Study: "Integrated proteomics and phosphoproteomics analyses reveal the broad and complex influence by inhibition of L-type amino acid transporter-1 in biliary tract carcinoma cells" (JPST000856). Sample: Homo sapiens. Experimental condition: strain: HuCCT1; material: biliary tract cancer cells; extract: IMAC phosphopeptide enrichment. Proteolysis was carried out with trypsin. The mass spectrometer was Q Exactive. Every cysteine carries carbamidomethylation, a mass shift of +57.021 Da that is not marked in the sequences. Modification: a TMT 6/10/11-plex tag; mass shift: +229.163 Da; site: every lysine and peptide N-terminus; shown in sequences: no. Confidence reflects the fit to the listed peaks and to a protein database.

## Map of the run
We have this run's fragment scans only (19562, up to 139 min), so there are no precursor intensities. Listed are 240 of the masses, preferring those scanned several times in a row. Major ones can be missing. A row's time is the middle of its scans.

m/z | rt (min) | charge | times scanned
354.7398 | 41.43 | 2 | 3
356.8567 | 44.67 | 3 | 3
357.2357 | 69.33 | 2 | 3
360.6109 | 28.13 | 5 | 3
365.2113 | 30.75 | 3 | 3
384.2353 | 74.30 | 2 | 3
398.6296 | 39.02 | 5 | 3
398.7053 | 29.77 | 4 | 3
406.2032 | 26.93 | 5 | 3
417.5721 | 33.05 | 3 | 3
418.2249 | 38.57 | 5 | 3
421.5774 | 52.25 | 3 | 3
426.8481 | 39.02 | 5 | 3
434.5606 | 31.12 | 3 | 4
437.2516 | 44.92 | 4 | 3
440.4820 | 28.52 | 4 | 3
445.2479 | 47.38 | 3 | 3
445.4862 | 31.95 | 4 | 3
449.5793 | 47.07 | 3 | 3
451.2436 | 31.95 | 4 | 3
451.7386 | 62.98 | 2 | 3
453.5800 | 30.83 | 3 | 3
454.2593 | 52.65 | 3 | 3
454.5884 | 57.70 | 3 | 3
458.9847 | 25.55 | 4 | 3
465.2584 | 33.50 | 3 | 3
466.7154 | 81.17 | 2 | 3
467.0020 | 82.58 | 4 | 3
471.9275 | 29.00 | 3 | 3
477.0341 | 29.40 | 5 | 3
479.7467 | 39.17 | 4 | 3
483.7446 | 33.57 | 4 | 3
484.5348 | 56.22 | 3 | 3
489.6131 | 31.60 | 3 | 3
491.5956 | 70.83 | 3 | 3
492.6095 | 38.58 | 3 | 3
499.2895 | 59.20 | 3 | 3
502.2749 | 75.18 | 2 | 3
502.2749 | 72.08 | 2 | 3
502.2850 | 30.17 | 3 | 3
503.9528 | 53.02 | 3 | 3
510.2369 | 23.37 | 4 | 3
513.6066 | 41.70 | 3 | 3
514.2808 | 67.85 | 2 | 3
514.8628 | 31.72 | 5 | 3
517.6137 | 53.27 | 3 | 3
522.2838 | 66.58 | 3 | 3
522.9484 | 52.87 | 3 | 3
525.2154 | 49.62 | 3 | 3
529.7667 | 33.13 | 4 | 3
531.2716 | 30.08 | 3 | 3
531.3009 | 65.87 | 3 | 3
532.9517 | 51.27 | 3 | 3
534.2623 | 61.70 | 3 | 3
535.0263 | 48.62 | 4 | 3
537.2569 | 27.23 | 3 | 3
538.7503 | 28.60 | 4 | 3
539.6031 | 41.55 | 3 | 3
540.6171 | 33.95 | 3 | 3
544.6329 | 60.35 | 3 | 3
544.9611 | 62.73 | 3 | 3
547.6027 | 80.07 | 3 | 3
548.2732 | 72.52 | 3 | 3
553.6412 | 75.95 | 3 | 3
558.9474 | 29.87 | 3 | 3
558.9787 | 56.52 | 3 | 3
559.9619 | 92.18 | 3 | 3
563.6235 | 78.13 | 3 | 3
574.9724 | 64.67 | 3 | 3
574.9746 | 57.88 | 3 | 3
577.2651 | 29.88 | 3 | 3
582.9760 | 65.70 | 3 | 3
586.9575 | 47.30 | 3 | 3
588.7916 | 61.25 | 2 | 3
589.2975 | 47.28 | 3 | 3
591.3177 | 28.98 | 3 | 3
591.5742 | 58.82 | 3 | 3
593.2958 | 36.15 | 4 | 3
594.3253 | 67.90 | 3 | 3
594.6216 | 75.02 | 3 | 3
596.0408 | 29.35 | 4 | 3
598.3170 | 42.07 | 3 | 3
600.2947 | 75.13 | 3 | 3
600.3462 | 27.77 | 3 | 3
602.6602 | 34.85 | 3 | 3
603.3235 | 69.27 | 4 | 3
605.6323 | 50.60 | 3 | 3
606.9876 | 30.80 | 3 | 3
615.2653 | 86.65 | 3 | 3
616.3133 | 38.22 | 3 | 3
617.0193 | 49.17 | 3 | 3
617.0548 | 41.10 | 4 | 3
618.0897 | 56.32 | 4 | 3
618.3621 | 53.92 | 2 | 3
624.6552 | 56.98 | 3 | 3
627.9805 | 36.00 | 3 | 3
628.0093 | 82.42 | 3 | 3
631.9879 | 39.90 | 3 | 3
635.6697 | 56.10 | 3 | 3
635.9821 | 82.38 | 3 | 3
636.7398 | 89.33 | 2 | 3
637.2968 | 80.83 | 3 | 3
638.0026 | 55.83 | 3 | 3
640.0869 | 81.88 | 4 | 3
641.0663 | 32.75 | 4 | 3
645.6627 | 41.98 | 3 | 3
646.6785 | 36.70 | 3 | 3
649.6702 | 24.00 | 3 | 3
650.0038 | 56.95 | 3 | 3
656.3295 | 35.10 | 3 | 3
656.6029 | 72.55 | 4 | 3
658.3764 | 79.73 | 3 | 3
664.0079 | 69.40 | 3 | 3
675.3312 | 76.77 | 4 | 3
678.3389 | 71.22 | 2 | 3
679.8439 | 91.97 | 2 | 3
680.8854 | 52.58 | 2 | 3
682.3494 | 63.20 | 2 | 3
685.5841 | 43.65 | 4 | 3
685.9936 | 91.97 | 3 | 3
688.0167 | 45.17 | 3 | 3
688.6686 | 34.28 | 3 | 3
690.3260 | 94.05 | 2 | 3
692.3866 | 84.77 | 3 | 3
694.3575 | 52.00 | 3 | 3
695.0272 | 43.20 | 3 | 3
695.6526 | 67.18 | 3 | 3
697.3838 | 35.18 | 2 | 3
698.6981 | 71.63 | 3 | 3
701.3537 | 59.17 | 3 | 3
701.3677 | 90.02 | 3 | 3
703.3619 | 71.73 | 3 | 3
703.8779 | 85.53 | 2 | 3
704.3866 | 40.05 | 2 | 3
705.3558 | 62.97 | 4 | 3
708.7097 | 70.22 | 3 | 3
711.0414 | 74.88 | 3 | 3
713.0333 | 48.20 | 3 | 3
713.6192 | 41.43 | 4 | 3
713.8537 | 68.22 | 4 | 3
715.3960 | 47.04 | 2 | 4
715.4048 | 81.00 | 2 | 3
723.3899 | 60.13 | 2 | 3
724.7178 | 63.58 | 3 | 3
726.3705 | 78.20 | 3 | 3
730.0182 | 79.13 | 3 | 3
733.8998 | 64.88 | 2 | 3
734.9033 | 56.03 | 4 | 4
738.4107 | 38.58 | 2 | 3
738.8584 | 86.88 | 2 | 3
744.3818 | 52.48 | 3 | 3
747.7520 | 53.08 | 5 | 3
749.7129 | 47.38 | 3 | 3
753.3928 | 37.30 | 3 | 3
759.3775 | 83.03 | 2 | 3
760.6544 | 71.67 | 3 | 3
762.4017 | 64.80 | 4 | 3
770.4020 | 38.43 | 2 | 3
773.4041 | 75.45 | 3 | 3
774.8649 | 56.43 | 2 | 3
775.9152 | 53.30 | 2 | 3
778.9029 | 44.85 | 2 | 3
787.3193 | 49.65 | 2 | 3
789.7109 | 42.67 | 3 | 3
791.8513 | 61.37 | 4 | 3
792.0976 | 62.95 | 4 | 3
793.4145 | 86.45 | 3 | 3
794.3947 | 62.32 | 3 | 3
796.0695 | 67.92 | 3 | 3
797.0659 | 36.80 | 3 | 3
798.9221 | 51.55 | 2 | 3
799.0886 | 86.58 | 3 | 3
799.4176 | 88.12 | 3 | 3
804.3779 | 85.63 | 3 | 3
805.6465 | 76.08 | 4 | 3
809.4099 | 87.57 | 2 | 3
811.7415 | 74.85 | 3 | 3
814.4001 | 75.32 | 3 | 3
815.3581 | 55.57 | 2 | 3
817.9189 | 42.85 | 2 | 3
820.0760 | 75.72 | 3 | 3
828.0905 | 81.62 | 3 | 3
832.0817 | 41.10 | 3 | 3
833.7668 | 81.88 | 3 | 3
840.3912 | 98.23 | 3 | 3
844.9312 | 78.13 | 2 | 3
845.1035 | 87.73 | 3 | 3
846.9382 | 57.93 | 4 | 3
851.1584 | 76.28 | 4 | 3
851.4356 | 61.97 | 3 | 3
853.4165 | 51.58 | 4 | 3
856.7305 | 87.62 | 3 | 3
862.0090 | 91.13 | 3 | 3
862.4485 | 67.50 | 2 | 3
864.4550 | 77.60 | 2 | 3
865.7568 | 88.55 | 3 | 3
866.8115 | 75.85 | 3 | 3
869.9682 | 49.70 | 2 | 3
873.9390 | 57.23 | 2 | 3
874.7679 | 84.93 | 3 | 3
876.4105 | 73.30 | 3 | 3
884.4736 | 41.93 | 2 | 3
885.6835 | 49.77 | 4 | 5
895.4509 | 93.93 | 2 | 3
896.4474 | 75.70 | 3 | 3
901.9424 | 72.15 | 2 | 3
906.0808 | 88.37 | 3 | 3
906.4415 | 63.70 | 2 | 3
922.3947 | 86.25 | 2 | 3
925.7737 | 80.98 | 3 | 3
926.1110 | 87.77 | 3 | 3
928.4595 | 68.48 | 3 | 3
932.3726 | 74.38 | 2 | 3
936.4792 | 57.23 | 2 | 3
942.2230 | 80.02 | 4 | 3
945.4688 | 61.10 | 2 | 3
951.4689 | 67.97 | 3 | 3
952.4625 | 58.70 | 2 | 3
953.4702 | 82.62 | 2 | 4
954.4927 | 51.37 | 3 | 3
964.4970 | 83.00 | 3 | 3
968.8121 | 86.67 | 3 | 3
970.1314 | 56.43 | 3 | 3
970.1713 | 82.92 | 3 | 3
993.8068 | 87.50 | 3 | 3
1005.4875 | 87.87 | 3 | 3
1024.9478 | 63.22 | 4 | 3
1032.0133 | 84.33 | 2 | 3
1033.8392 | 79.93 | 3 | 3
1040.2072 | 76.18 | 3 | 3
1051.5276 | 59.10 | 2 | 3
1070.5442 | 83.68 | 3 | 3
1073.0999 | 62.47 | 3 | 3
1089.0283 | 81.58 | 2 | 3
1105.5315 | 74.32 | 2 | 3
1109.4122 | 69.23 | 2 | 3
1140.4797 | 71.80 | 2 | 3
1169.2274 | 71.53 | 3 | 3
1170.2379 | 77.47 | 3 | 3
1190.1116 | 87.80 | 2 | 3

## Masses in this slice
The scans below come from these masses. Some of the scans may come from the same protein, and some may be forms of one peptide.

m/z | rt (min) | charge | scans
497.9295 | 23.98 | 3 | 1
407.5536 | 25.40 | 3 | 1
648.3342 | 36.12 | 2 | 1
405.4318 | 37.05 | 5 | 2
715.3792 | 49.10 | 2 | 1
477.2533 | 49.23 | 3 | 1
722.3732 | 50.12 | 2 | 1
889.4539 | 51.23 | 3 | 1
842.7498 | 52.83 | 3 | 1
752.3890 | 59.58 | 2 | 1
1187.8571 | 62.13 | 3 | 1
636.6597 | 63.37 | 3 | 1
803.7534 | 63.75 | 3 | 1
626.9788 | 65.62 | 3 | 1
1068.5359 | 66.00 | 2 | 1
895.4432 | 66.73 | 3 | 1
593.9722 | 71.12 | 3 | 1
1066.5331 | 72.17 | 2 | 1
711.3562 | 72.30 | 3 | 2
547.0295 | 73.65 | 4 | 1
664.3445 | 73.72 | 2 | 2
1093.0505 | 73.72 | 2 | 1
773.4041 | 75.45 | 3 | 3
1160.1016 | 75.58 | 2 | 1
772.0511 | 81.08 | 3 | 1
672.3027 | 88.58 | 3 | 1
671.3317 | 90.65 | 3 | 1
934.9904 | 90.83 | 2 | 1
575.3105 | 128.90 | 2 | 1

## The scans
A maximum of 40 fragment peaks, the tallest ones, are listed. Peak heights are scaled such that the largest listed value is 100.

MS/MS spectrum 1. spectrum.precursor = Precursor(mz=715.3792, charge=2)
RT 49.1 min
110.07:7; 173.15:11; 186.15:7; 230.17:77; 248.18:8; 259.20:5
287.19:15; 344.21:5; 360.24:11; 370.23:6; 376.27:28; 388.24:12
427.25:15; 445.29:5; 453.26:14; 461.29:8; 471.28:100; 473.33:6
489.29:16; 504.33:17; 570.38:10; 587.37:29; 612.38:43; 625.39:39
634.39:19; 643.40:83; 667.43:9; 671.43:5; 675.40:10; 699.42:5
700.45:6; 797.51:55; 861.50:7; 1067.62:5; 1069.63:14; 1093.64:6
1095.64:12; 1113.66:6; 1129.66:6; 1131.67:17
First choice: GTT(+79.97)PLM(+15.99)QK
How sure: 0.98
From: a variant or close relative of Catenin delta-1 (CTNND1, O60716)
Explained peaks:
- tag ion, 230.17
- a_1, 259.20
- b_1, 287.19
- a_2, 360.24
- b_2-H2O, 370.23
- y_1, 376.27
- b_2, 388.24
- b_3-H3PO4, 471.28
- y_2, 504.33
- y_3-CH4SO, 587.37
- y_4-CH4SO, 700.45
- y_5-CH4SO, 797.51
- y_5, 861.50

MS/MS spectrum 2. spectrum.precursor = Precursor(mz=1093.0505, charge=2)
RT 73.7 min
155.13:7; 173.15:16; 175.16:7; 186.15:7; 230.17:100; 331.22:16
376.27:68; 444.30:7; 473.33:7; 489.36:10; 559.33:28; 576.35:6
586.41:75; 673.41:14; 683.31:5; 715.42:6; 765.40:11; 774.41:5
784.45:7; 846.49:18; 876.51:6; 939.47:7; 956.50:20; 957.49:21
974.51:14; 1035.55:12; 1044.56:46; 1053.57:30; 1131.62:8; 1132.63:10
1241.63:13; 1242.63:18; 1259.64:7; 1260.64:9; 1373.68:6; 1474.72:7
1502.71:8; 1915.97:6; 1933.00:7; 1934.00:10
First choice: TLDRS(+79.97)GDLGDMEPLK
How sure: 0.99
From: Catenin delta-1 (CTNND1, O60716)
Explained peaks:
- tag ion, 230.17
- b_1, 331.22
- y_1, 376.27
- b_2, 444.30
- y_2, 489.36
- b_3, 559.33
- y_3, 586.41
- b_4, 715.42
- b_5-H3PO4, 784.45
- y_5, 846.49
- b_7-H3PO4, 956.50
- b_7-H3PO4 iso1, 957.49
- y_8, 1131.62
- y_8 iso1, 1132.63
- b_10-H3PO4, 1241.63
- b_10-H3PO4 iso1, 1242.63

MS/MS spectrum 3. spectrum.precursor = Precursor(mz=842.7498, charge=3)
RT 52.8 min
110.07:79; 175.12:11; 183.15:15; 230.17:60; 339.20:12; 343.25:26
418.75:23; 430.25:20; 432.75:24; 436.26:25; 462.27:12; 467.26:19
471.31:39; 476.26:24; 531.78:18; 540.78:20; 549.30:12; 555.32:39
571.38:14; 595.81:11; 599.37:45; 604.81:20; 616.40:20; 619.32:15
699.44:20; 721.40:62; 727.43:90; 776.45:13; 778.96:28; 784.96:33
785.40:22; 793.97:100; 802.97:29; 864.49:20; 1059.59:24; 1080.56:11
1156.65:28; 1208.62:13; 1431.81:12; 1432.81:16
First choice: LQQQHSEQPPLQPS(+79.97)PVM(+15.99)TR
How sure: 0.98
From: Torsin-1A-interacting protein 1 (TOR1AIP1, Q5JTV8)
Explained peaks:
- immonium H, 110.07
- y_1, 175.12
- tag ion, 230.17
- internal-PLQ, 339.20
- b_1, 343.25
- b_5++, 432.75
- internal-QPPL, 436.26
- b_6-H2O++, 467.26
- b_2, 471.31
- b_6++, 476.26
- b_7-H2O++, 531.78
- b_7++, 540.78
- y_5-CH4SO, 555.32
- a_3, 571.38
- b_8-H2O++, 595.81
- b_3, 599.37
- b_8++, 604.81
- y_5, 619.32
- a_4, 699.44
- b_4, 727.43
- y_7-H3PO4, 785.40
- b_5, 864.49
- b_7, 1080.56
- b_8, 1208.62

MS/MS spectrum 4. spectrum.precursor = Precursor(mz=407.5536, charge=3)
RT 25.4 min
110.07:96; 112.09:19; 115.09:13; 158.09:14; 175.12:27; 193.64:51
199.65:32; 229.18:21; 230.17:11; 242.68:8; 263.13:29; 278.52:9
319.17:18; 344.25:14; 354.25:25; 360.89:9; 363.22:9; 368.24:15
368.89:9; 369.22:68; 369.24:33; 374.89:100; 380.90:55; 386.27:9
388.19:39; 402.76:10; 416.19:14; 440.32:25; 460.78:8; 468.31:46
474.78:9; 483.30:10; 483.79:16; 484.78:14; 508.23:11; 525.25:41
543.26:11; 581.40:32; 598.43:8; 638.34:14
First choice: RVLHS(+79.97)GSR
How sure: 0.98
From: Zinc finger CCCH domain-containing protein 13 (ZC3H13, Q5T200)
Explained peaks:
- immonium H, 110.07
- immonium R-NH3, 112.09
- y_1-NH3, 158.09
- y_1, 175.12
- b_1++, 193.64
- tag ion, 230.17
- y_5-H3PO4++, 263.13
- y_3, 319.17
- b_4++, 368.24
- parent-H3PO4+++, 374.89
- b_1, 386.27
- y_4-H3PO4, 388.19
- b_5-H3PO4++, 402.76
- b_2-NH3, 468.31
- b_7-H3PO4++, 474.78
- y_5-H3PO4, 525.25
- b_3-NH3, 581.40
- b_3, 598.43
- y_6-H3PO4, 638.34

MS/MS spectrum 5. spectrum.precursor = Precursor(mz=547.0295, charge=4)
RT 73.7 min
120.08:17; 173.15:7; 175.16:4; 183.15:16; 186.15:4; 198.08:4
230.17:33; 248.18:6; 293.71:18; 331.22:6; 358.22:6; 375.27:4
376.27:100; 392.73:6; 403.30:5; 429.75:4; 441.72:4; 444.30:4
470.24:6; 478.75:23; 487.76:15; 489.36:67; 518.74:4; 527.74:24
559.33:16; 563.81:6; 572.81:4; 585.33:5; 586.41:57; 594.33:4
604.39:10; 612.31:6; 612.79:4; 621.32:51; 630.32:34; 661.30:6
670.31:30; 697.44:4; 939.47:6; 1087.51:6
The same neutral mass as scan 2, in a different charge state and at about the same time. Recurring here: that scan's b_1, b_2, b_3, y_1, y_2 and y_3.
First choice: TLDRS(+79.97)GDLGDMEPLK
How sure: 0.99
From: Catenin delta-1 (CTNND1, O60716)
Explained peaks:
- tag ion, 230.17
- y_3++, 293.71
- b_1, 331.22
- b_4++, 358.22
- y_1, 376.27
- b_5-H3PO4++, 392.73
- b_5++, 441.72
- b_2, 444.30
- b_7-H3PO4++, 478.75
- y_2, 489.36
- b_7-H2O++, 518.74
- b_7++, 527.74
- b_3, 559.33
- b_9-H3PO4++, 563.81
- y_3, 586.41
- b_9++, 612.79
- b_10-H3PO4++, 621.32
- b_10-H2O++, 661.30
- b_10++, 670.31
- y_4-H2O, 697.44

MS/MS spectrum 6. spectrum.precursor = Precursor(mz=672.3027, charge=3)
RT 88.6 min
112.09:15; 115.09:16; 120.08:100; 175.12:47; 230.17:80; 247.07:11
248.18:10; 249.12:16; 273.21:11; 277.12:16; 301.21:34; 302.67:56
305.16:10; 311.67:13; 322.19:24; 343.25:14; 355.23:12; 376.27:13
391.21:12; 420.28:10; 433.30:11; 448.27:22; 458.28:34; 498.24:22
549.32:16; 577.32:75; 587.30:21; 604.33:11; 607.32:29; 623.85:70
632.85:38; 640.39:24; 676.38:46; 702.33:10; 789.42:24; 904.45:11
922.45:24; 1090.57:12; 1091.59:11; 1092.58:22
First choice: AFEVMDEFDGRS(+79.97)FR
How sure: 0.99
From: Tight junction protein 2 (TJP2, Q9UDY2)
Explained peaks:
- immonium R-NH3, 112.09
- immonium F, 120.08
- y_1, 175.12
- tag ion, 230.17
- internal-MD, 247.07
- internal-FE-CO, 249.12
- a_1, 273.21
- internal-FE, 277.12
- b_1, 301.21
- y_5-H3PO4++, 302.67
- y_2-NH3, 305.16
- y_2, 322.19
- y_3-H3PO4, 391.21
- a_2, 420.28
- b_2, 448.27
- y_8-H3PO4++, 498.24
- a_3, 549.32
- b_3, 577.32
- y_5-H3PO4, 604.33
- b_4, 676.38
- b_5-H2O, 789.42
- b_6, 922.45

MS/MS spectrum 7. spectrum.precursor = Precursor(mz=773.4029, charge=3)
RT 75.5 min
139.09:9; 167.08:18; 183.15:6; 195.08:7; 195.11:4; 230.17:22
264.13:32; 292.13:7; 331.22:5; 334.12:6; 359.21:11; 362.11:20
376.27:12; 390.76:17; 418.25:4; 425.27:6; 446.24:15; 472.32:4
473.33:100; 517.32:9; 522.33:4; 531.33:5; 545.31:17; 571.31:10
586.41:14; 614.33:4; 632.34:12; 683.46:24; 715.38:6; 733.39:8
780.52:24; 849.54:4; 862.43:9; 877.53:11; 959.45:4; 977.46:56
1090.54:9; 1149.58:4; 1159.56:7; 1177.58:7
First choice: ESVSTEDLSPPS(+79.97)PPLPK
How sure: 0.99
From: RE1-silencing transcription factor (REST, Q13127)
Explained peaks:
- internal-PP, 195.11
- tag ion, 230.17
- a_1, 331.22
- b_1, 359.21
- internal-PPS(+79.97), 362.11
- y_1, 376.27
- y_5++, 390.76
- a_2, 418.25
- y_6-H3PO4++, 425.27
- b_2, 446.24
- y_2, 473.33
- a_3, 517.32
- y_8-H3PO4++, 522.33
- b_3, 545.31
- y_8++, 571.31
- y_3, 586.41
- b_4-H2O, 614.33
- b_4, 632.34
- y_4, 683.46
- b_5-H2O, 715.38
- b_5, 733.39
- y_5, 780.52
- y_6-H3PO4, 849.54
- b_6, 862.43
- b_7-H2O, 959.45
- b_7, 977.46
- b_8, 1090.54
- a_9, 1149.58
- b_9-H2O, 1159.56
- b_9, 1177.58

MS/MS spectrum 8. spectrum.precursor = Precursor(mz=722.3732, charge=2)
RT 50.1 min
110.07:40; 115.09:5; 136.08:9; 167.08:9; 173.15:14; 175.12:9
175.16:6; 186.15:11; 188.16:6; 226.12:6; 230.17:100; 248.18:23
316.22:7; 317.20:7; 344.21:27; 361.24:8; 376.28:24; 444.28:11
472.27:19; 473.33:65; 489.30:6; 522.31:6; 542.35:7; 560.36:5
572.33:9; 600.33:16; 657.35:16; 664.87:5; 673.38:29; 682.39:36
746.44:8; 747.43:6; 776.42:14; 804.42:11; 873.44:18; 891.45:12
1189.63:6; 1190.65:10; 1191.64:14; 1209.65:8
First choice: NQQGFS(+79.97)PK
How sure: 0.99
From: Kinesin-like protein KIF15 (KIF15, Q9NS87)
Explained peaks:
- tag ion, 230.17
- a_1, 316.22
- b_1, 344.21
- y_1, 376.28
- a_2, 444.28
- b_2, 472.27
- y_2, 473.33
- y_3-H3PO4, 542.35
- a_3, 572.33
- b_3, 600.33
- b_4, 657.35
- parent-H3PO4++, 673.38
- y_5-H3PO4, 746.44
- a_5, 776.42
- b_5, 804.42
- b_6-H3PO4, 873.44

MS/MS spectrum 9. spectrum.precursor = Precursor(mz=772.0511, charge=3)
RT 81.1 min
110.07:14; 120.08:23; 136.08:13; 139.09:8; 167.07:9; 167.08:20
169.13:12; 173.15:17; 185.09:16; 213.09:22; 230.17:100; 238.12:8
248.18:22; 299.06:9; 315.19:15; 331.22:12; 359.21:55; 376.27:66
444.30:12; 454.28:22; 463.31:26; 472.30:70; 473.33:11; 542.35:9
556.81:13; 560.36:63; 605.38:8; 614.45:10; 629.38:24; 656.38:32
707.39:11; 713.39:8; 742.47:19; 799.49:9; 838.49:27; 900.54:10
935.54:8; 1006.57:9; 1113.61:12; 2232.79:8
First choice: ELPSLS(+79.97)PAPDTGLS(+79.97)PSK
How sure: 0.98
From: Phosphatidylinositol 4-kinase beta (PI4KB, Q9UBF8)
Explained peaks:
- internal-PS-H2O, 167.08
- internal-PS, 185.09
- internal-PD, 213.09
- tag ion, 230.17
- y_4-H3PO4++, 315.19
- a_1, 331.22
- b_1, 359.21
- y_1, 376.27
- a_2, 444.30
- y_2, 463.31
- b_2, 472.30
- y_3-H2O, 542.35
- y_9-H3PO4++, 556.81
- y_3, 560.36
- y_4-H3PO4, 629.38
- b_4, 656.38
- y_5-H3PO4, 742.47
- y_6-H3PO4, 799.49
- b_6-H3PO4, 838.49
- y_7-H3PO4, 900.54
- b_7-H3PO4, 935.54
- b_8-H3PO4, 1006.57

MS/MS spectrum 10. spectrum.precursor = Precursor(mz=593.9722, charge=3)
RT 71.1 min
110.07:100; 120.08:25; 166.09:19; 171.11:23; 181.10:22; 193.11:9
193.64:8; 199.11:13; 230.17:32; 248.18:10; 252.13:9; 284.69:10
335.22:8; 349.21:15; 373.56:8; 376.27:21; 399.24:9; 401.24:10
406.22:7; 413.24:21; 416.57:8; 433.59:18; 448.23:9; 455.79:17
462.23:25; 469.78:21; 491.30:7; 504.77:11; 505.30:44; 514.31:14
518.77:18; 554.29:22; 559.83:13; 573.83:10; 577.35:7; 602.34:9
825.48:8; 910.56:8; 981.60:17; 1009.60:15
First choice: RLS(+79.97)EQLAHTPTAF
How sure: 0.99
From: Phosphatidylinositol 4-kinase beta (PI4KB, Q9UBF8)
Explained peaks:
- immonium H, 110.07
- immonium F, 120.08
- y_1, 166.09
- internal-TP-CO, 171.11
- internal-TP-H2O, 181.10
- b_1++, 193.64
- internal-TP, 199.11
- tag ion, 230.17
- b_3-H3PO4++, 284.69
- b_4-H3PO4++, 349.21
- b_5-H3PO4++, 413.24
- b_5++, 462.23
- b_6-H3PO4++, 469.78
- b_7-H3PO4++, 505.30
- b_6++, 518.77
- b_7++, 554.29
- b_8-H3PO4++, 573.83
- b_5-H3PO4, 825.48
- b_7-H3PO4, 1009.60

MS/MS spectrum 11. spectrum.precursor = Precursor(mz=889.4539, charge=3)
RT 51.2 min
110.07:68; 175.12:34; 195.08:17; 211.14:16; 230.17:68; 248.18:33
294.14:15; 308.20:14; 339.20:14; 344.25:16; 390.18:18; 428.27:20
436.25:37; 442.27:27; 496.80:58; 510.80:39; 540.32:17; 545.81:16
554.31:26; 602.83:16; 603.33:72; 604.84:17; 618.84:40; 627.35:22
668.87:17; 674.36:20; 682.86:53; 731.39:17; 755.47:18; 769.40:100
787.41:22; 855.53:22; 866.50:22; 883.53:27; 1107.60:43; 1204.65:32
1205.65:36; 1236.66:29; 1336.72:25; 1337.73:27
First choice: RLQQQHSEQPPLQPS(+79.97)PVMTR
How sure: 0.99
From: Torsin-1A-interacting protein 1 (TOR1AIP1, Q5JTV8)
Explained peaks:
- immonium H, 110.07
- y_1, 175.12
- internal-PL, 211.14
- tag ion, 230.17
- internal-PPL, 308.20
- internal-PLQ, 339.20
- y_3-NH3, 390.18
- internal-QPPL, 436.25
- b_5++, 442.27
- b_6++, 510.80
- b_7++, 554.31
- y_11-H3PO4++, 602.83
- y_5, 603.33
- b_8++, 618.84
- b_9++, 682.86
- b_10++, 731.39
- b_4, 755.47
- y_7-H3PO4, 769.40
- a_5, 855.53
- b_5-NH3, 866.50
- b_5, 883.53
- y_10-H3PO4, 1107.60
- y_11-H3PO4, 1204.65
- y_11-H3PO4 iso1, 1205.65
- b_8, 1236.66

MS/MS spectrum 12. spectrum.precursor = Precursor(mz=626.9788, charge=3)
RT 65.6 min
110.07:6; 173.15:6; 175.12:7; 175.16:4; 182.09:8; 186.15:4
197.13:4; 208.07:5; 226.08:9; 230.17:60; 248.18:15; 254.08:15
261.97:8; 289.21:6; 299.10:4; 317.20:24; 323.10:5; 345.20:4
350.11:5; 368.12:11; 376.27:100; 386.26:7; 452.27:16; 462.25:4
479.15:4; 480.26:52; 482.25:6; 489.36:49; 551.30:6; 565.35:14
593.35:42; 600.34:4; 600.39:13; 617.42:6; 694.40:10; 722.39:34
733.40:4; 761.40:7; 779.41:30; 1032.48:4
First choice: SYLEGSS(+79.97)DNQLK
How sure: 0.60
Lower-ranked matches: SYLEGS(+79.97)SDNQLK 0.35
From: Probable ATP-dependent RNA helicase DDX20 (DDX20, Q9UHI6)
Explained peaks under the best match:
- tag ion, 230.17
- a_1, 289.21
- b_1, 317.20
- y_1, 376.27
- a_2, 452.27
- b_2-H2O, 462.25
- b_2, 480.26
- y_2, 489.36
- a_3, 565.35
- b_3, 593.35
- y_3-NH3, 600.39
- y_3, 617.42
- a_4, 694.40
- b_4, 722.39
- b_5-H2O, 761.40
- b_5, 779.41

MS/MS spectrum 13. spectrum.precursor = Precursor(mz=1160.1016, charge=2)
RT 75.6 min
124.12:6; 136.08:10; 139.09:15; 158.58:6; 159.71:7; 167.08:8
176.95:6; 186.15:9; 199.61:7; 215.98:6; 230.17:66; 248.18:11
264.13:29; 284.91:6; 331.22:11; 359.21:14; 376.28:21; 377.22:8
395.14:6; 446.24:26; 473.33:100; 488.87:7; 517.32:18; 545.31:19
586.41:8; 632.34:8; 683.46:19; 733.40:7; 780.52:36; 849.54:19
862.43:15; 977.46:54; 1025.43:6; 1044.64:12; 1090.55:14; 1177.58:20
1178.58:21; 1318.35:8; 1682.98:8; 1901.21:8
First choice: ESVSTEDLSPPS(+79.97)PPLPK at M+1
How sure: 0.99
From: RE1-silencing transcription factor (REST, Q13127)
Explained peaks:
- tag ion, 230.17
- a_1, 331.22
- b_1, 359.21
- y_1, 376.28
- b_2, 446.24
- y_2, 473.33
- a_3, 517.32
- b_3, 545.31
- y_3, 586.41
- b_4, 632.34
- y_4, 683.46
- b_5, 733.40
- y_5, 780.52
- y_6-H3PO4, 849.54
- b_6, 862.43
- b_7, 977.46
- b_8, 1090.55
- b_9, 1177.58
- b_9 iso1, 1178.58

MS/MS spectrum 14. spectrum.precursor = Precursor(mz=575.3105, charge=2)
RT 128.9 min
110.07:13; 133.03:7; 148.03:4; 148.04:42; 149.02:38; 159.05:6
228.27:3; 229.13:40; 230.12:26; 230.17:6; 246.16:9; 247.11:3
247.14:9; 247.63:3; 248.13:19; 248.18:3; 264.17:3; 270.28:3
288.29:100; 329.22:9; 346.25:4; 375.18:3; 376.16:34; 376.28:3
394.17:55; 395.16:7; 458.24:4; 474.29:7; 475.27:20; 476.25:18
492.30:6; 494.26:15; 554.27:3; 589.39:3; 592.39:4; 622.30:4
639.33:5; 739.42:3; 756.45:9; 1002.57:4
First choice: none found

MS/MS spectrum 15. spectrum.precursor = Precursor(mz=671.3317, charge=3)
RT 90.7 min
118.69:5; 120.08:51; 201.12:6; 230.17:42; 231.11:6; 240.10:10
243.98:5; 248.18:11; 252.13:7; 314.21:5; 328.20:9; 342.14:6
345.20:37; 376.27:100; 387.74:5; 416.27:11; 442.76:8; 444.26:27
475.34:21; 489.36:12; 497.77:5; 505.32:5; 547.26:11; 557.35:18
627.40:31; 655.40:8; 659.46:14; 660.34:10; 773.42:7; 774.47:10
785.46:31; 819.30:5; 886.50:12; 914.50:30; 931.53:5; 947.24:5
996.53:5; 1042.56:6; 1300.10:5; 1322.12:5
First choice: DVLDIEQFS(+79.97)T(+79.97)VK
How sure: 0.99
From: G protein-coupled receptor kinase 5 (GRK5, P34947) (or a close relative)
Explained peaks:
- immonium F, 120.08
- tag ion, 230.17
- b_1, 345.20
- y_1, 376.27
- a_2, 416.27
- b_2, 444.26
- y_2, 475.34
- b_3, 557.35
- b_5, 785.46
- a_6, 886.50
- b_6, 914.50
- b_7, 1042.56

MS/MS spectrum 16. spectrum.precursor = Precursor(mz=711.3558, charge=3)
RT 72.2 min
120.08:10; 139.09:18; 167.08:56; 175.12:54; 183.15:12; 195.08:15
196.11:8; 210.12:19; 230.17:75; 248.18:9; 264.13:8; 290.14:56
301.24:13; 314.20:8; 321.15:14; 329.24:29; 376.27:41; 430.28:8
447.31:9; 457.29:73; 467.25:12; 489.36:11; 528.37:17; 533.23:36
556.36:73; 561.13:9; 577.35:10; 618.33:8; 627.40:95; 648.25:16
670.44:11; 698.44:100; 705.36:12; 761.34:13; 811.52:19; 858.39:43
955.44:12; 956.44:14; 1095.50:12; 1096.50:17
First choice: VQVAALQAS(+79.97)PPLDQDDR
How sure: 0.99
From: Tight junction protein 2 (TJP2, Q9UDY2)
Explained peaks:
- y_1, 175.12
- tag ion, 230.17
- y_2, 290.14
- a_1, 301.24
- b_1, 329.24
- b_2, 457.29
- a_3, 528.37
- y_4, 533.23
- b_3, 556.36
- b_4, 627.40
- y_5, 648.25
- a_5, 670.44
- b_5, 698.44
- parent-H2O+++, 705.36
- y_6, 761.34
- b_6, 811.52
- y_7, 858.39
- y_8, 955.44
- y_8 iso1, 956.44
- y_10-H3PO4, 1095.50

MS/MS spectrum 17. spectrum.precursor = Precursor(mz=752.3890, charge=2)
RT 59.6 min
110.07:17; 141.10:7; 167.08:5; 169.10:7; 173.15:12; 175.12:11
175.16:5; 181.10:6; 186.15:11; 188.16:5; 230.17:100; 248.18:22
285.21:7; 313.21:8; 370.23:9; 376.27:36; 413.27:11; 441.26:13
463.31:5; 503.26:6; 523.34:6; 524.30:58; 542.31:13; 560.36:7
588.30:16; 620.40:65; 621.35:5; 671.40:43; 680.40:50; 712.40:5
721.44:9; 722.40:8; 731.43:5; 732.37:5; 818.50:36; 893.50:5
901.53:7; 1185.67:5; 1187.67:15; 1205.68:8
First choice: M(+15.99)GAT(+79.97)PTPFK
How sure: 0.99
From: Tight junction protein 2 (TJP2, Q9UDY2)
Explained peaks:
- tag ion, 230.17
- b_2-CH4SO, 370.23
- y_1, 376.27
- b_3-CH4SO, 441.26
- y_2, 523.34
- b_4-H3PO4, 588.30
- y_3, 620.40
- y_4, 721.44
- y_5, 818.50
- y_6-H3PO4, 901.53

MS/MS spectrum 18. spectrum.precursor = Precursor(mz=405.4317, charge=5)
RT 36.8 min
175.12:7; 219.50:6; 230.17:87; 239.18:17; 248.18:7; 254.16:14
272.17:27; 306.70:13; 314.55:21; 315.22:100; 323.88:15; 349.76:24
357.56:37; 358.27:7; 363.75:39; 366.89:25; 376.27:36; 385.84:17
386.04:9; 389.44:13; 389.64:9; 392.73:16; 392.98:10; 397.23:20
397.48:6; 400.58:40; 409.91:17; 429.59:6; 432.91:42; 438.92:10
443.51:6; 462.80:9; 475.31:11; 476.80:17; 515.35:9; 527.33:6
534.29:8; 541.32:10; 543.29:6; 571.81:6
First choice: RKPEEES(+79.97)PRK
How sure: 0.98
From: Nuclear autoantigenic sperm protein (NASP, P49321)
Explained peaks:
- tag ion, 230.17
- y_3-NH3++, 306.70
- y_3++, 315.22
- b_4+++, 323.88
- b_2-NH3++, 363.75
- b_5+++, 366.89
- y_1, 376.27
- parent-H3PO4^5, 385.84
- parent-H3PO4^5 iso1, 386.04
- b_6+++, 409.91
- b_4-NH3++, 476.80
- y_2-NH3, 515.35
- b_5-NH3++, 541.32
- y_7-H3PO4++, 543.29

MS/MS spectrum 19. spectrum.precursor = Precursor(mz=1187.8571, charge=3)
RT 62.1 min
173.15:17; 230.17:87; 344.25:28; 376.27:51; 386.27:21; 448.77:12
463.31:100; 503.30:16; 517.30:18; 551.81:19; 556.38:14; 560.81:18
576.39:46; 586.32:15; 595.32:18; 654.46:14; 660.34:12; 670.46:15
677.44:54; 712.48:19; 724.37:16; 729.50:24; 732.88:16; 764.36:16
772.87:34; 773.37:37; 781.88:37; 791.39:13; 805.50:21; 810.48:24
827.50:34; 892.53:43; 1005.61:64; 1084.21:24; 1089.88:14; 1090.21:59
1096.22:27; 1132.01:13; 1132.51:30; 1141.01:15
First choice: RGLRDS(+79.97)HSSEEDEAS(+79.97)S(+79.97)QTDLSQTISK
How sure: 0.15
Lower-ranked matches: RGLRDS(+79.97)HS(+79.97)SEEDEAS(+79.97)SQTDLSQTISK 0.15; RGLRDS(+79.97)HSS(+79.97)EEDEAS(+79.97)SQTDLSQTISK 0.10; RGLRDS(+79.97)HS(+79.97)S(+79.97)EEDEASSQTDLSQTISK 0.10
From: Torsin-1A-interacting protein 1 (TOR1AIP1, Q5JTV8), if the peptide is right
Explained peaks under the best match:
- tag ion, 230.17
- y_1, 376.27
- b_1, 386.27
- b_6-H3PO4++, 448.77
- y_2, 463.31
- b_7-H3PO4++, 517.30
- b_3, 556.38
- b_8-H3PO4++, 560.81
- y_3, 576.39
- y_4, 677.44
- b_4, 712.48
- y_5, 805.50
- b_5-NH3, 810.48
- b_5, 827.50
- y_6, 892.53
- y_7, 1005.61

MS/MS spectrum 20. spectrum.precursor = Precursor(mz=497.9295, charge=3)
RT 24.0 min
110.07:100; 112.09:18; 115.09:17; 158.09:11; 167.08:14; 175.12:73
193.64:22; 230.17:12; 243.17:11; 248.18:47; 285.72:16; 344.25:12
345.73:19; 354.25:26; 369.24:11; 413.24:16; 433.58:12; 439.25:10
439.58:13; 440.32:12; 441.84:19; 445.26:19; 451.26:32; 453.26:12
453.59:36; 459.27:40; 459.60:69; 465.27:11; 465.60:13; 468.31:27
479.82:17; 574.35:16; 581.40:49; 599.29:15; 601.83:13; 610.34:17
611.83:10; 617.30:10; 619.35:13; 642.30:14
First choice: RVLHS(+79.97)GSRDR
How sure: 0.50
Lower-ranked matches: RVLHSGS(+79.97)RDR 0.40
From: Zinc finger CCCH domain-containing protein 13 (ZC3H13, Q5T200)
Explained peaks under the best match:
- immonium H, 110.07
- immonium R-NH3, 112.09
- y_1-NH3, 158.09
- y_1, 175.12
- b_1++, 193.64
- tag ion, 230.17
- b_2++, 243.17
- parent-H3PO4+++, 465.27
- b_2-NH3, 468.31
- b_3-NH3, 581.40
- b_8++, 601.83
- b_9-H3PO4++, 610.34

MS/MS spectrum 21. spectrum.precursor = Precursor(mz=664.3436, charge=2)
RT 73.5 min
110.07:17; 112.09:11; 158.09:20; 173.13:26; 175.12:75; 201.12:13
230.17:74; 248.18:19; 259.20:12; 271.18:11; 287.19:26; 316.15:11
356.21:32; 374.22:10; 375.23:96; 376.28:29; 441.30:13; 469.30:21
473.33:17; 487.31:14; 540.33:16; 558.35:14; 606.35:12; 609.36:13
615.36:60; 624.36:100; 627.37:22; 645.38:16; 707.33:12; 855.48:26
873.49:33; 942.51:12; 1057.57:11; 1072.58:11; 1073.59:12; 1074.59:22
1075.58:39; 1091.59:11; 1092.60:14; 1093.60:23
First choice: GSLAS(+79.97)LDSLR
How sure: 0.85
Lower-ranked matches: GSLASLDS(+79.97)LR 0.05; GS(+79.97)LASLDSLR 0.05
From: Catenin delta-1 (CTNND1, O60716)
Explained peaks under the best match:
- immonium R-NH3, 112.09
- y_1-NH3, 158.09
- internal-SL-CO, 173.13
- y_1, 175.12
- internal-SL, 201.12
- tag ion, 230.17
- a_1, 259.20
- y_2-NH3, 271.18
- b_1, 287.19
- internal-LDS, 316.15
- b_2-H2O, 356.21
- b_2, 374.22
- y_3, 375.23
- b_3-H2O, 469.30
- b_3, 487.31
- b_4-H2O, 540.33
- b_4, 558.35
- parent-H3PO4++, 615.36
- b_5-H3PO4, 627.37
- b_5-H2O, 707.33
- b_7-H3PO4, 855.48
- b_8-H3PO4, 942.51

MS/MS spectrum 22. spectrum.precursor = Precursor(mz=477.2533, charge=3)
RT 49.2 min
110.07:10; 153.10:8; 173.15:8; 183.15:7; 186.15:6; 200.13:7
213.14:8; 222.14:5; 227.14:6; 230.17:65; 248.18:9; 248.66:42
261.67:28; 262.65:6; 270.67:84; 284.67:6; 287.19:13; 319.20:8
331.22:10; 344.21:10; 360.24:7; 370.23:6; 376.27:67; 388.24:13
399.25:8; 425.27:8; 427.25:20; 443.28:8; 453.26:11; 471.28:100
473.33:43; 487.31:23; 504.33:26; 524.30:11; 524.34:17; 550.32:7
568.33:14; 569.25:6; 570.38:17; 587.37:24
The same neutral mass as scan 1, at another charge and at about the same time. Shared peaks include that scan's b_1, b_2, y_1 and y_2.
First choice: GTT(+79.97)PLM(+15.99)QK
How sure: 0.90
From: a variant or close relative of Catenin delta-1 (CTNND1, O60716)
Explained peaks:
- tag ion, 230.17
- b_1, 287.19
- a_2, 360.24
- b_2-H2O, 370.23
- y_1, 376.27
- b_2, 388.24
- b_3-H3PO4, 471.28
- y_2-NH3, 487.31
- y_2, 504.33
- b_4-H3PO4, 568.33
- b_3, 569.25
- y_3-CH4SO, 587.37

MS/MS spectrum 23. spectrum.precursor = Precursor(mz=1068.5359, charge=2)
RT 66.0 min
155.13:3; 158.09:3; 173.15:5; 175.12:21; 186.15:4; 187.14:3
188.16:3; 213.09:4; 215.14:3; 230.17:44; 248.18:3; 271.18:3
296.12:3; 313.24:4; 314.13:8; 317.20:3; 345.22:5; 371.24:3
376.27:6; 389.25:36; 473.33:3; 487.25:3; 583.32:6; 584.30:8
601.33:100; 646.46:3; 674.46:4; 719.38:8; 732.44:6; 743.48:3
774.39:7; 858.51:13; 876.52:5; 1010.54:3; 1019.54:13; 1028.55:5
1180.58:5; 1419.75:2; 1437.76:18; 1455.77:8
First choice: SKS(+79.97)DSYTLDPDTLR
How sure: 0.85
Lower-ranked matches: SKSDS(+79.97)YTLDPDTLR 0.10
From: E3 ubiquitin-protein ligase MYCBP2 (MYCBP2, O75592)
Explained peaks under the best match:
- y_1-NH3, 158.09
- y_1, 175.12
- internal-TL-CO, 187.14
- internal-DP, 213.09
- internal-TL, 215.14
- tag ion, 230.17
- y_2-NH3, 271.18
- internal-PDT-H2O, 296.12
- internal-PDT, 314.13
- b_1, 317.20
- y_3-H2O, 371.24
- y_3, 389.25
- y_4-NH3, 487.25
- y_5-H2O, 583.32
- y_5-NH3, 584.30
- y_5, 601.33
- a_2, 646.46
- b_2, 674.46
- b_9-H3PO4++, 719.38
- b_3-H3PO4, 743.48
- b_4-H3PO4, 858.51
- parent-H3PO4++, 1019.54
- y_10, 1180.58
- b_9-H3PO4, 1437.76

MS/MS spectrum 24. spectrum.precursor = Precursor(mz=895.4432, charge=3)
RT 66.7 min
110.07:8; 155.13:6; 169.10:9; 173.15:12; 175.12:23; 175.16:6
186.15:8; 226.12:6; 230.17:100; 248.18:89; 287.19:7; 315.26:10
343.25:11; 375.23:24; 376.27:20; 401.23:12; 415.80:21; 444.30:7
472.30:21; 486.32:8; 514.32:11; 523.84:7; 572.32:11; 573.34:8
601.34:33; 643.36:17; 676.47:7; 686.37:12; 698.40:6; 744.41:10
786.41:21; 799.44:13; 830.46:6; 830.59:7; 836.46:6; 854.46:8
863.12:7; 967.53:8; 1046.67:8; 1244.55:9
First choice: GNIETT(+79.97)SEDGQVFS(+79.97)PKK
How sure: 0.55
Lower-ranked matches: GNIETTS(+79.97)EDGQVFS(+79.97)PKK 0.40
From: Zinc finger CCCH domain-containing protein 13 (ZC3H13, Q5T200)
Explained peaks under the best match:
- tag ion, 230.17
- b_1, 287.19
- y_1, 376.27
- b_2, 401.23
- y_3++, 415.80
- a_3, 486.32
- b_3, 514.32
- y_5-H3PO4++, 523.84
- b_4, 643.36
- b_5, 744.41
- y_3, 830.59
- y_5-H3PO4, 1046.67

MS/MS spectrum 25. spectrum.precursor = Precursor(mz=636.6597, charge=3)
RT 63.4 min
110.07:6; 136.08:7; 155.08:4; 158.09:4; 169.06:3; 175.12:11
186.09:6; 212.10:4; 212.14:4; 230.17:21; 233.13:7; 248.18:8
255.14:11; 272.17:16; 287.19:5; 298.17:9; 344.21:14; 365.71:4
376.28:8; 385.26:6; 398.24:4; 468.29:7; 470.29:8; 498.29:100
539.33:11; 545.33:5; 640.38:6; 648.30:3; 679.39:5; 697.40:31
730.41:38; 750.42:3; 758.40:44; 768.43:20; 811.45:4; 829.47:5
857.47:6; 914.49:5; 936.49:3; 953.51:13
First choice: GGPGPYVGQAGTAT(+79.97)LPR
How sure: 0.95
From: Catenin delta-1 (CTNND1, O60716)
Explained peaks:
- immonium Y, 136.08
- internal-GP, 155.08
- y_1-NH3, 158.09
- y_1, 175.12
- internal-GQ, 186.09
- internal-GPG, 212.10
- tag ion, 230.17
- y_2-NH3, 255.14
- y_2, 272.17
- b_1, 287.19
- b_2, 344.21
- y_3, 385.26
- y_4-H3PO4, 468.29
- a_4, 470.29
- b_4, 498.29
- y_5-H3PO4, 539.33
- y_6-H3PO4, 640.38
- y_7-H3PO4, 697.40
- a_6, 730.41
- b_6, 758.40
- y_8-H3PO4, 768.43
- a_7, 829.47
- b_7, 857.47
- b_8, 914.49
- y_10-H3PO4, 953.51

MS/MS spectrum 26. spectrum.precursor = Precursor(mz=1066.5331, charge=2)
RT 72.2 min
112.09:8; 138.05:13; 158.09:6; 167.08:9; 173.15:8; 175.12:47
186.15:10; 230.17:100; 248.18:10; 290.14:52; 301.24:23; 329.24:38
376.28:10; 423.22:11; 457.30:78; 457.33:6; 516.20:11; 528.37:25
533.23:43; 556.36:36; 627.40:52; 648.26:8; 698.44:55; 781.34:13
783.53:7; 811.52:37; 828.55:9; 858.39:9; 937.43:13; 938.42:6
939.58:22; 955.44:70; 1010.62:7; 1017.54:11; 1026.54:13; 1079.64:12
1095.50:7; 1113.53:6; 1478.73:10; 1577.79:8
Same neutral mass as scan 16, in a different charge state and at about the same time. The peaks in common include that scan's b_5, b_6, y_1, y_2, y_4, y_5, y_7 and y_8.
First choice: VQVAALQAS(+79.97)PPLDQDDR
How sure: 0.99
From: Tight junction protein 2 (TJP2, Q9UDY2)
Explained peaks:
- immonium R-NH3, 112.09
- y_1-NH3, 158.09
- y_1, 175.12
- tag ion, 230.17
- y_2, 290.14
- a_1, 301.24
- b_1, 329.24
- internal-PPLD, 423.22
- b_2, 457.30
- y_4-NH3, 516.20
- a_3, 528.37
- y_4, 533.23
- b_3, 556.36
- b_4, 627.40
- y_5, 648.26
- b_5, 698.44
- a_6, 783.53
- b_6, 811.52
- y_7, 858.39
- y_8-H2O, 937.43
- y_8-NH3, 938.42
- b_7, 939.58
- y_8, 955.44
- b_8, 1010.62
- parent-H3PO4++, 1017.54
- b_9-H3PO4, 1079.64
- y_10-H3PO4, 1095.50
- y_14-H3PO4, 1478.73
- y_15-H3PO4, 1577.79

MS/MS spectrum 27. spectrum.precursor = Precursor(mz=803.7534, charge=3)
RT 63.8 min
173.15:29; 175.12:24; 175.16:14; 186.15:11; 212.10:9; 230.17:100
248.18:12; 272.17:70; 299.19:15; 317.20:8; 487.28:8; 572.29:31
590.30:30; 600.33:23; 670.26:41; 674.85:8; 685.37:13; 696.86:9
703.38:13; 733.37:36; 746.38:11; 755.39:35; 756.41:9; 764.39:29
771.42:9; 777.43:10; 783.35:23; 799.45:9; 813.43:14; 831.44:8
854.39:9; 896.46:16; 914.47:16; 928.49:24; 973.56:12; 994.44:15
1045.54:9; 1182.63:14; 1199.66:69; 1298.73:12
First choice: ST(+79.97)GDIAGTVVPETNKEPR
How sure: 0.75
Lower-ranked matches: S(+79.97)TGDIAGTVVPETNKEPR 0.25
From: Tight junction protein 2 (TJP2, Q9UDY2)
Explained peaks under the best match:
- y_1, 175.12
- tag ion, 230.17
- y_2, 272.17
- b_1, 317.20
- y_6++, 487.28
- b_4-H3PO4, 572.29
- y_8++, 600.33
- b_4, 670.26
- b_5-H3PO4, 685.37
- b_6-H3PO4, 756.41
- b_5, 783.35
- internal-PETNK, 799.45
- b_7-H3PO4, 813.43
- b_6, 854.39
- b_8-H3PO4, 914.47
- internal-PETNKE, 928.49
- y_6, 973.56
- b_8-H2O, 994.44
- y_8-NH3, 1182.63
- y_8, 1199.66
- y_9, 1298.73

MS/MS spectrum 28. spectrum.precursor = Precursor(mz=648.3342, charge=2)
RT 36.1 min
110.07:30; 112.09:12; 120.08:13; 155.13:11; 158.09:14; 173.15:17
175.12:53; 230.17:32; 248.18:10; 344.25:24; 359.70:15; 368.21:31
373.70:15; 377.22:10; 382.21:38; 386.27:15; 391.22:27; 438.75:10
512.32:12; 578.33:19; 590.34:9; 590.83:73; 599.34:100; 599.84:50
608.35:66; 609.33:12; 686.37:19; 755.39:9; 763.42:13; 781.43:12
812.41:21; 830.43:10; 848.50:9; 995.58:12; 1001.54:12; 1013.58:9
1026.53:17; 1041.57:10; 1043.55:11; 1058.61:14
First choice: RGS(+79.97)GGHIFR
How sure: 0.99
From: Isoform 8 of Erbin (ERBIN, Q96RT1-8)
Explained peaks:
- immonium H, 110.07
- immonium R-NH3, 112.09
- immonium F, 120.08
- y_1-NH3, 158.09
- y_1, 175.12
- tag ion, 230.17
- b_6-H3PO4++, 382.21
- b_1, 386.27
- b_7-H3PO4++, 438.75
- b_3-H3PO4, 512.32
- parent-H3PO4++, 599.34
- y_6, 686.37
- y_7-H3PO4, 755.39
- b_6-H3PO4, 763.42
- y_8-H3PO4, 812.41

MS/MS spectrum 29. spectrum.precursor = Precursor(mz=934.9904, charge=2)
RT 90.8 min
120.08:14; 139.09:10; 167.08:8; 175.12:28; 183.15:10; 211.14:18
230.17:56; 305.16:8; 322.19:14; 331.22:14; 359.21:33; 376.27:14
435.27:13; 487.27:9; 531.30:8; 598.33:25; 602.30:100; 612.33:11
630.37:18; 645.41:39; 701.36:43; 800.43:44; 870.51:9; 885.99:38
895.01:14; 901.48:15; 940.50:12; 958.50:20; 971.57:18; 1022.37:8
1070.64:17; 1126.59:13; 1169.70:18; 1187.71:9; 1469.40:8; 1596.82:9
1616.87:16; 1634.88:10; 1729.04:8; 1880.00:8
First choice: EQDVVTGVS(+79.97)PLLFR
How sure: 0.99
From: Microtubule-associated serine/threonine-protein kinase 2 (MAST2, Q6P0Q8)
Explained peaks:
- immonium F, 120.08
- y_1, 175.12
- internal-PL-CO, 183.15
- internal-PL, 211.14
- tag ion, 230.17
- y_2-NH3, 305.16
- y_2, 322.19
- a_1, 331.22
- b_1, 359.21
- y_3, 435.27
- b_2, 487.27
- b_3, 602.30
- y_5, 645.41
- b_4, 701.36
- b_5, 800.43
- y_8-H3PO4, 870.51
- parent-H3PO4++, 885.99
- b_6, 901.48
- b_7-H2O, 940.50
- b_7, 958.50
- y_9-H3PO4, 971.57
- y_10-H3PO4, 1070.64
- b_9-H3PO4, 1126.59
- y_11-H3PO4, 1169.70

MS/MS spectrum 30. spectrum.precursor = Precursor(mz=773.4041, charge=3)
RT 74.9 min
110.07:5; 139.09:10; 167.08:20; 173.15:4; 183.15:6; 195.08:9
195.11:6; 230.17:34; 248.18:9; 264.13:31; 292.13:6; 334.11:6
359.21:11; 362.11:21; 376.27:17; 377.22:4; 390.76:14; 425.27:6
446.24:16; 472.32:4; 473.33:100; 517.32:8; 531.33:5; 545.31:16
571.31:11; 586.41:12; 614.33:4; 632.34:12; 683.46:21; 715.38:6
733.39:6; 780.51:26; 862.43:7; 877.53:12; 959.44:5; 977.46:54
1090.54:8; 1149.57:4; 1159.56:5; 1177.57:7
The same precursor as scan 7. Recurring here: that scan's b_9, y_1, y_2, y_3, y_4, y_5, y_5++ and y_8++.
First choice: ESVSTEDLSPPS(+79.97)PPLPK
How sure: 0.98
From: RE1-silencing transcription factor (REST, Q13127)
Explained peaks:
- internal-PP, 195.11
- tag ion, 230.17
- b_1, 359.21
- internal-PPS(+79.97), 362.11
- y_1, 376.27
- y_5++, 390.76
- y_6-H3PO4++, 425.27
- b_2, 446.24
- y_2, 473.33
- a_3, 517.32
- b_3, 545.31
- y_8++, 571.31
- y_3, 586.41
- b_4-H2O, 614.33
- b_4, 632.34
- y_4, 683.46
- b_5-H2O, 715.38
- b_5, 733.39
- y_5, 780.51
- b_6, 862.43
- b_7-H2O, 959.44
- b_7, 977.46
- b_8, 1090.54
- a_9, 1149.57
- b_9-H2O, 1159.56
- b_9, 1177.57

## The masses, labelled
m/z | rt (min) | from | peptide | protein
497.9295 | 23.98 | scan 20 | RVLHS(+79.97)GSRDR (site uncertain) | ZC3H13
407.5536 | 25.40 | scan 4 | RVLHS(+79.97)GSR | ZC3H13
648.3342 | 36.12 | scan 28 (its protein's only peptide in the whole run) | RGS(+79.97)GGHIFR | ERBIN (rests on one peptide)
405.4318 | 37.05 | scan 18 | RKPEEES(+79.97)PRK | NASP
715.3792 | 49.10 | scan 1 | GTT(+79.97)PLM(+15.99)QK | a variant or close relative of CTNND1
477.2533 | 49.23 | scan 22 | GTT(+79.97)PLM(+15.99)QK | a variant or close relative of CTNND1
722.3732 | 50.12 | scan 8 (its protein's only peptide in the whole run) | NQQGFS(+79.97)PK | KIF15 (rests on one peptide)
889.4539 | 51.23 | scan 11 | RLQQQHSEQPPLQPS(+79.97)PVMTR | TOR1AIP1
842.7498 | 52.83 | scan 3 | LQQQHSEQPPLQPS(+79.97)PVM(+15.99)TR | TOR1AIP1
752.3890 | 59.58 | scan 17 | M(+15.99)GAT(+79.97)PTPFK | TJP2
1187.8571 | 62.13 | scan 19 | RGLRDS(+79.97)HSSEEDEAS(+79.97)S(+79.97)QTDLSQTISK (only a guess) | TOR1AIP1, if the peptide is right
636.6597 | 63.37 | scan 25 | GGPGPYVGQAGTAT(+79.97)LPR | CTNND1
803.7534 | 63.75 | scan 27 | ST(+79.97)GDIAGTVVPETNKEPR (site uncertain) | TJP2
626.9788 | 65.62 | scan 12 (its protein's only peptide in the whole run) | SYLEGSS(+79.97)DNQLK (site uncertain) | DDX20 (rests on one peptide)
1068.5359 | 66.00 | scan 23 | SKS(+79.97)DSYTLDPDTLR (site uncertain) | MYCBP2
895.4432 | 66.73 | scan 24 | GNIETT(+79.97)SEDGQVFS(+79.97)PKK (site uncertain) | ZC3H13
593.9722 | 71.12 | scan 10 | RLS(+79.97)EQLAHTPTAF | PI4KB
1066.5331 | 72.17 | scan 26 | VQVAALQAS(+79.97)PPLDQDDR | TJP2
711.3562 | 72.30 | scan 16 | VQVAALQAS(+79.97)PPLDQDDR | TJP2
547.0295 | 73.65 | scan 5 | TLDRS(+79.97)GDLGDMEPLK | CTNND1
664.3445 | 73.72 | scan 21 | GSLAS(+79.97)LDSLR (site uncertain) | CTNND1
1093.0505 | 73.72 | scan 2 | TLDRS(+79.97)GDLGDMEPLK | CTNND1
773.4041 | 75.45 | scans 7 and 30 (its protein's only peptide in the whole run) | ESVSTEDLSPPS(+79.97)PPLPK | REST (rests on one peptide)
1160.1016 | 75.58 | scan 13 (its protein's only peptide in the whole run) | ESVSTEDLSPPS(+79.97)PPLPK at M+1 | REST (rests on one peptide)
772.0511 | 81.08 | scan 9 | ELPSLS(+79.97)PAPDTGLS(+79.97)PSK | PI4KB
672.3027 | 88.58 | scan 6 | AFEVMDEFDGRS(+79.97)FR | TJP2
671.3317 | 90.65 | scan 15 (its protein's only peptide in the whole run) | DVLDIEQFS(+79.97)T(+79.97)VK | GRK5 (or a close relative) (rests on one peptide)
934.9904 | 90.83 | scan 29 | EQDVVTGVS(+79.97)PLLFR | MAST2
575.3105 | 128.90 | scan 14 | not assigned | -

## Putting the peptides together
- Scans 1, 2, 5, 21, 22 and 25: 4 peptides of Catenin delta-1 (CTNND1, O60716) or of its close relatives.
- Scans 3 and 11: 2 peptides of Torsin-1A-interacting protein 1 (TOR1AIP1, Q5JTV8). These scans cover residues 129-148 of its 583 residues. Scan 19 may belong here too.
- Scans 4, 20 and 24: 3 peptides of Zinc finger CCCH domain-containing protein 13 (ZC3H13, Q5T200). These scans cover residues 980-996 and 1226-1235 of its 1668 residues.
- Scans 6, 16, 17, 26 and 27: 4 peptides of Tight junction protein 2 (TJP2, Q9UDY2). These scans cover residues 122-152 and 452-478 of its 1190 residues.
- Scans 9 and 10: 2 peptides of Phosphatidylinositol 4-kinase beta (PI4KB, Q9UBF8). These scans cover residues 253-269 and 509-521 of its 816 residues.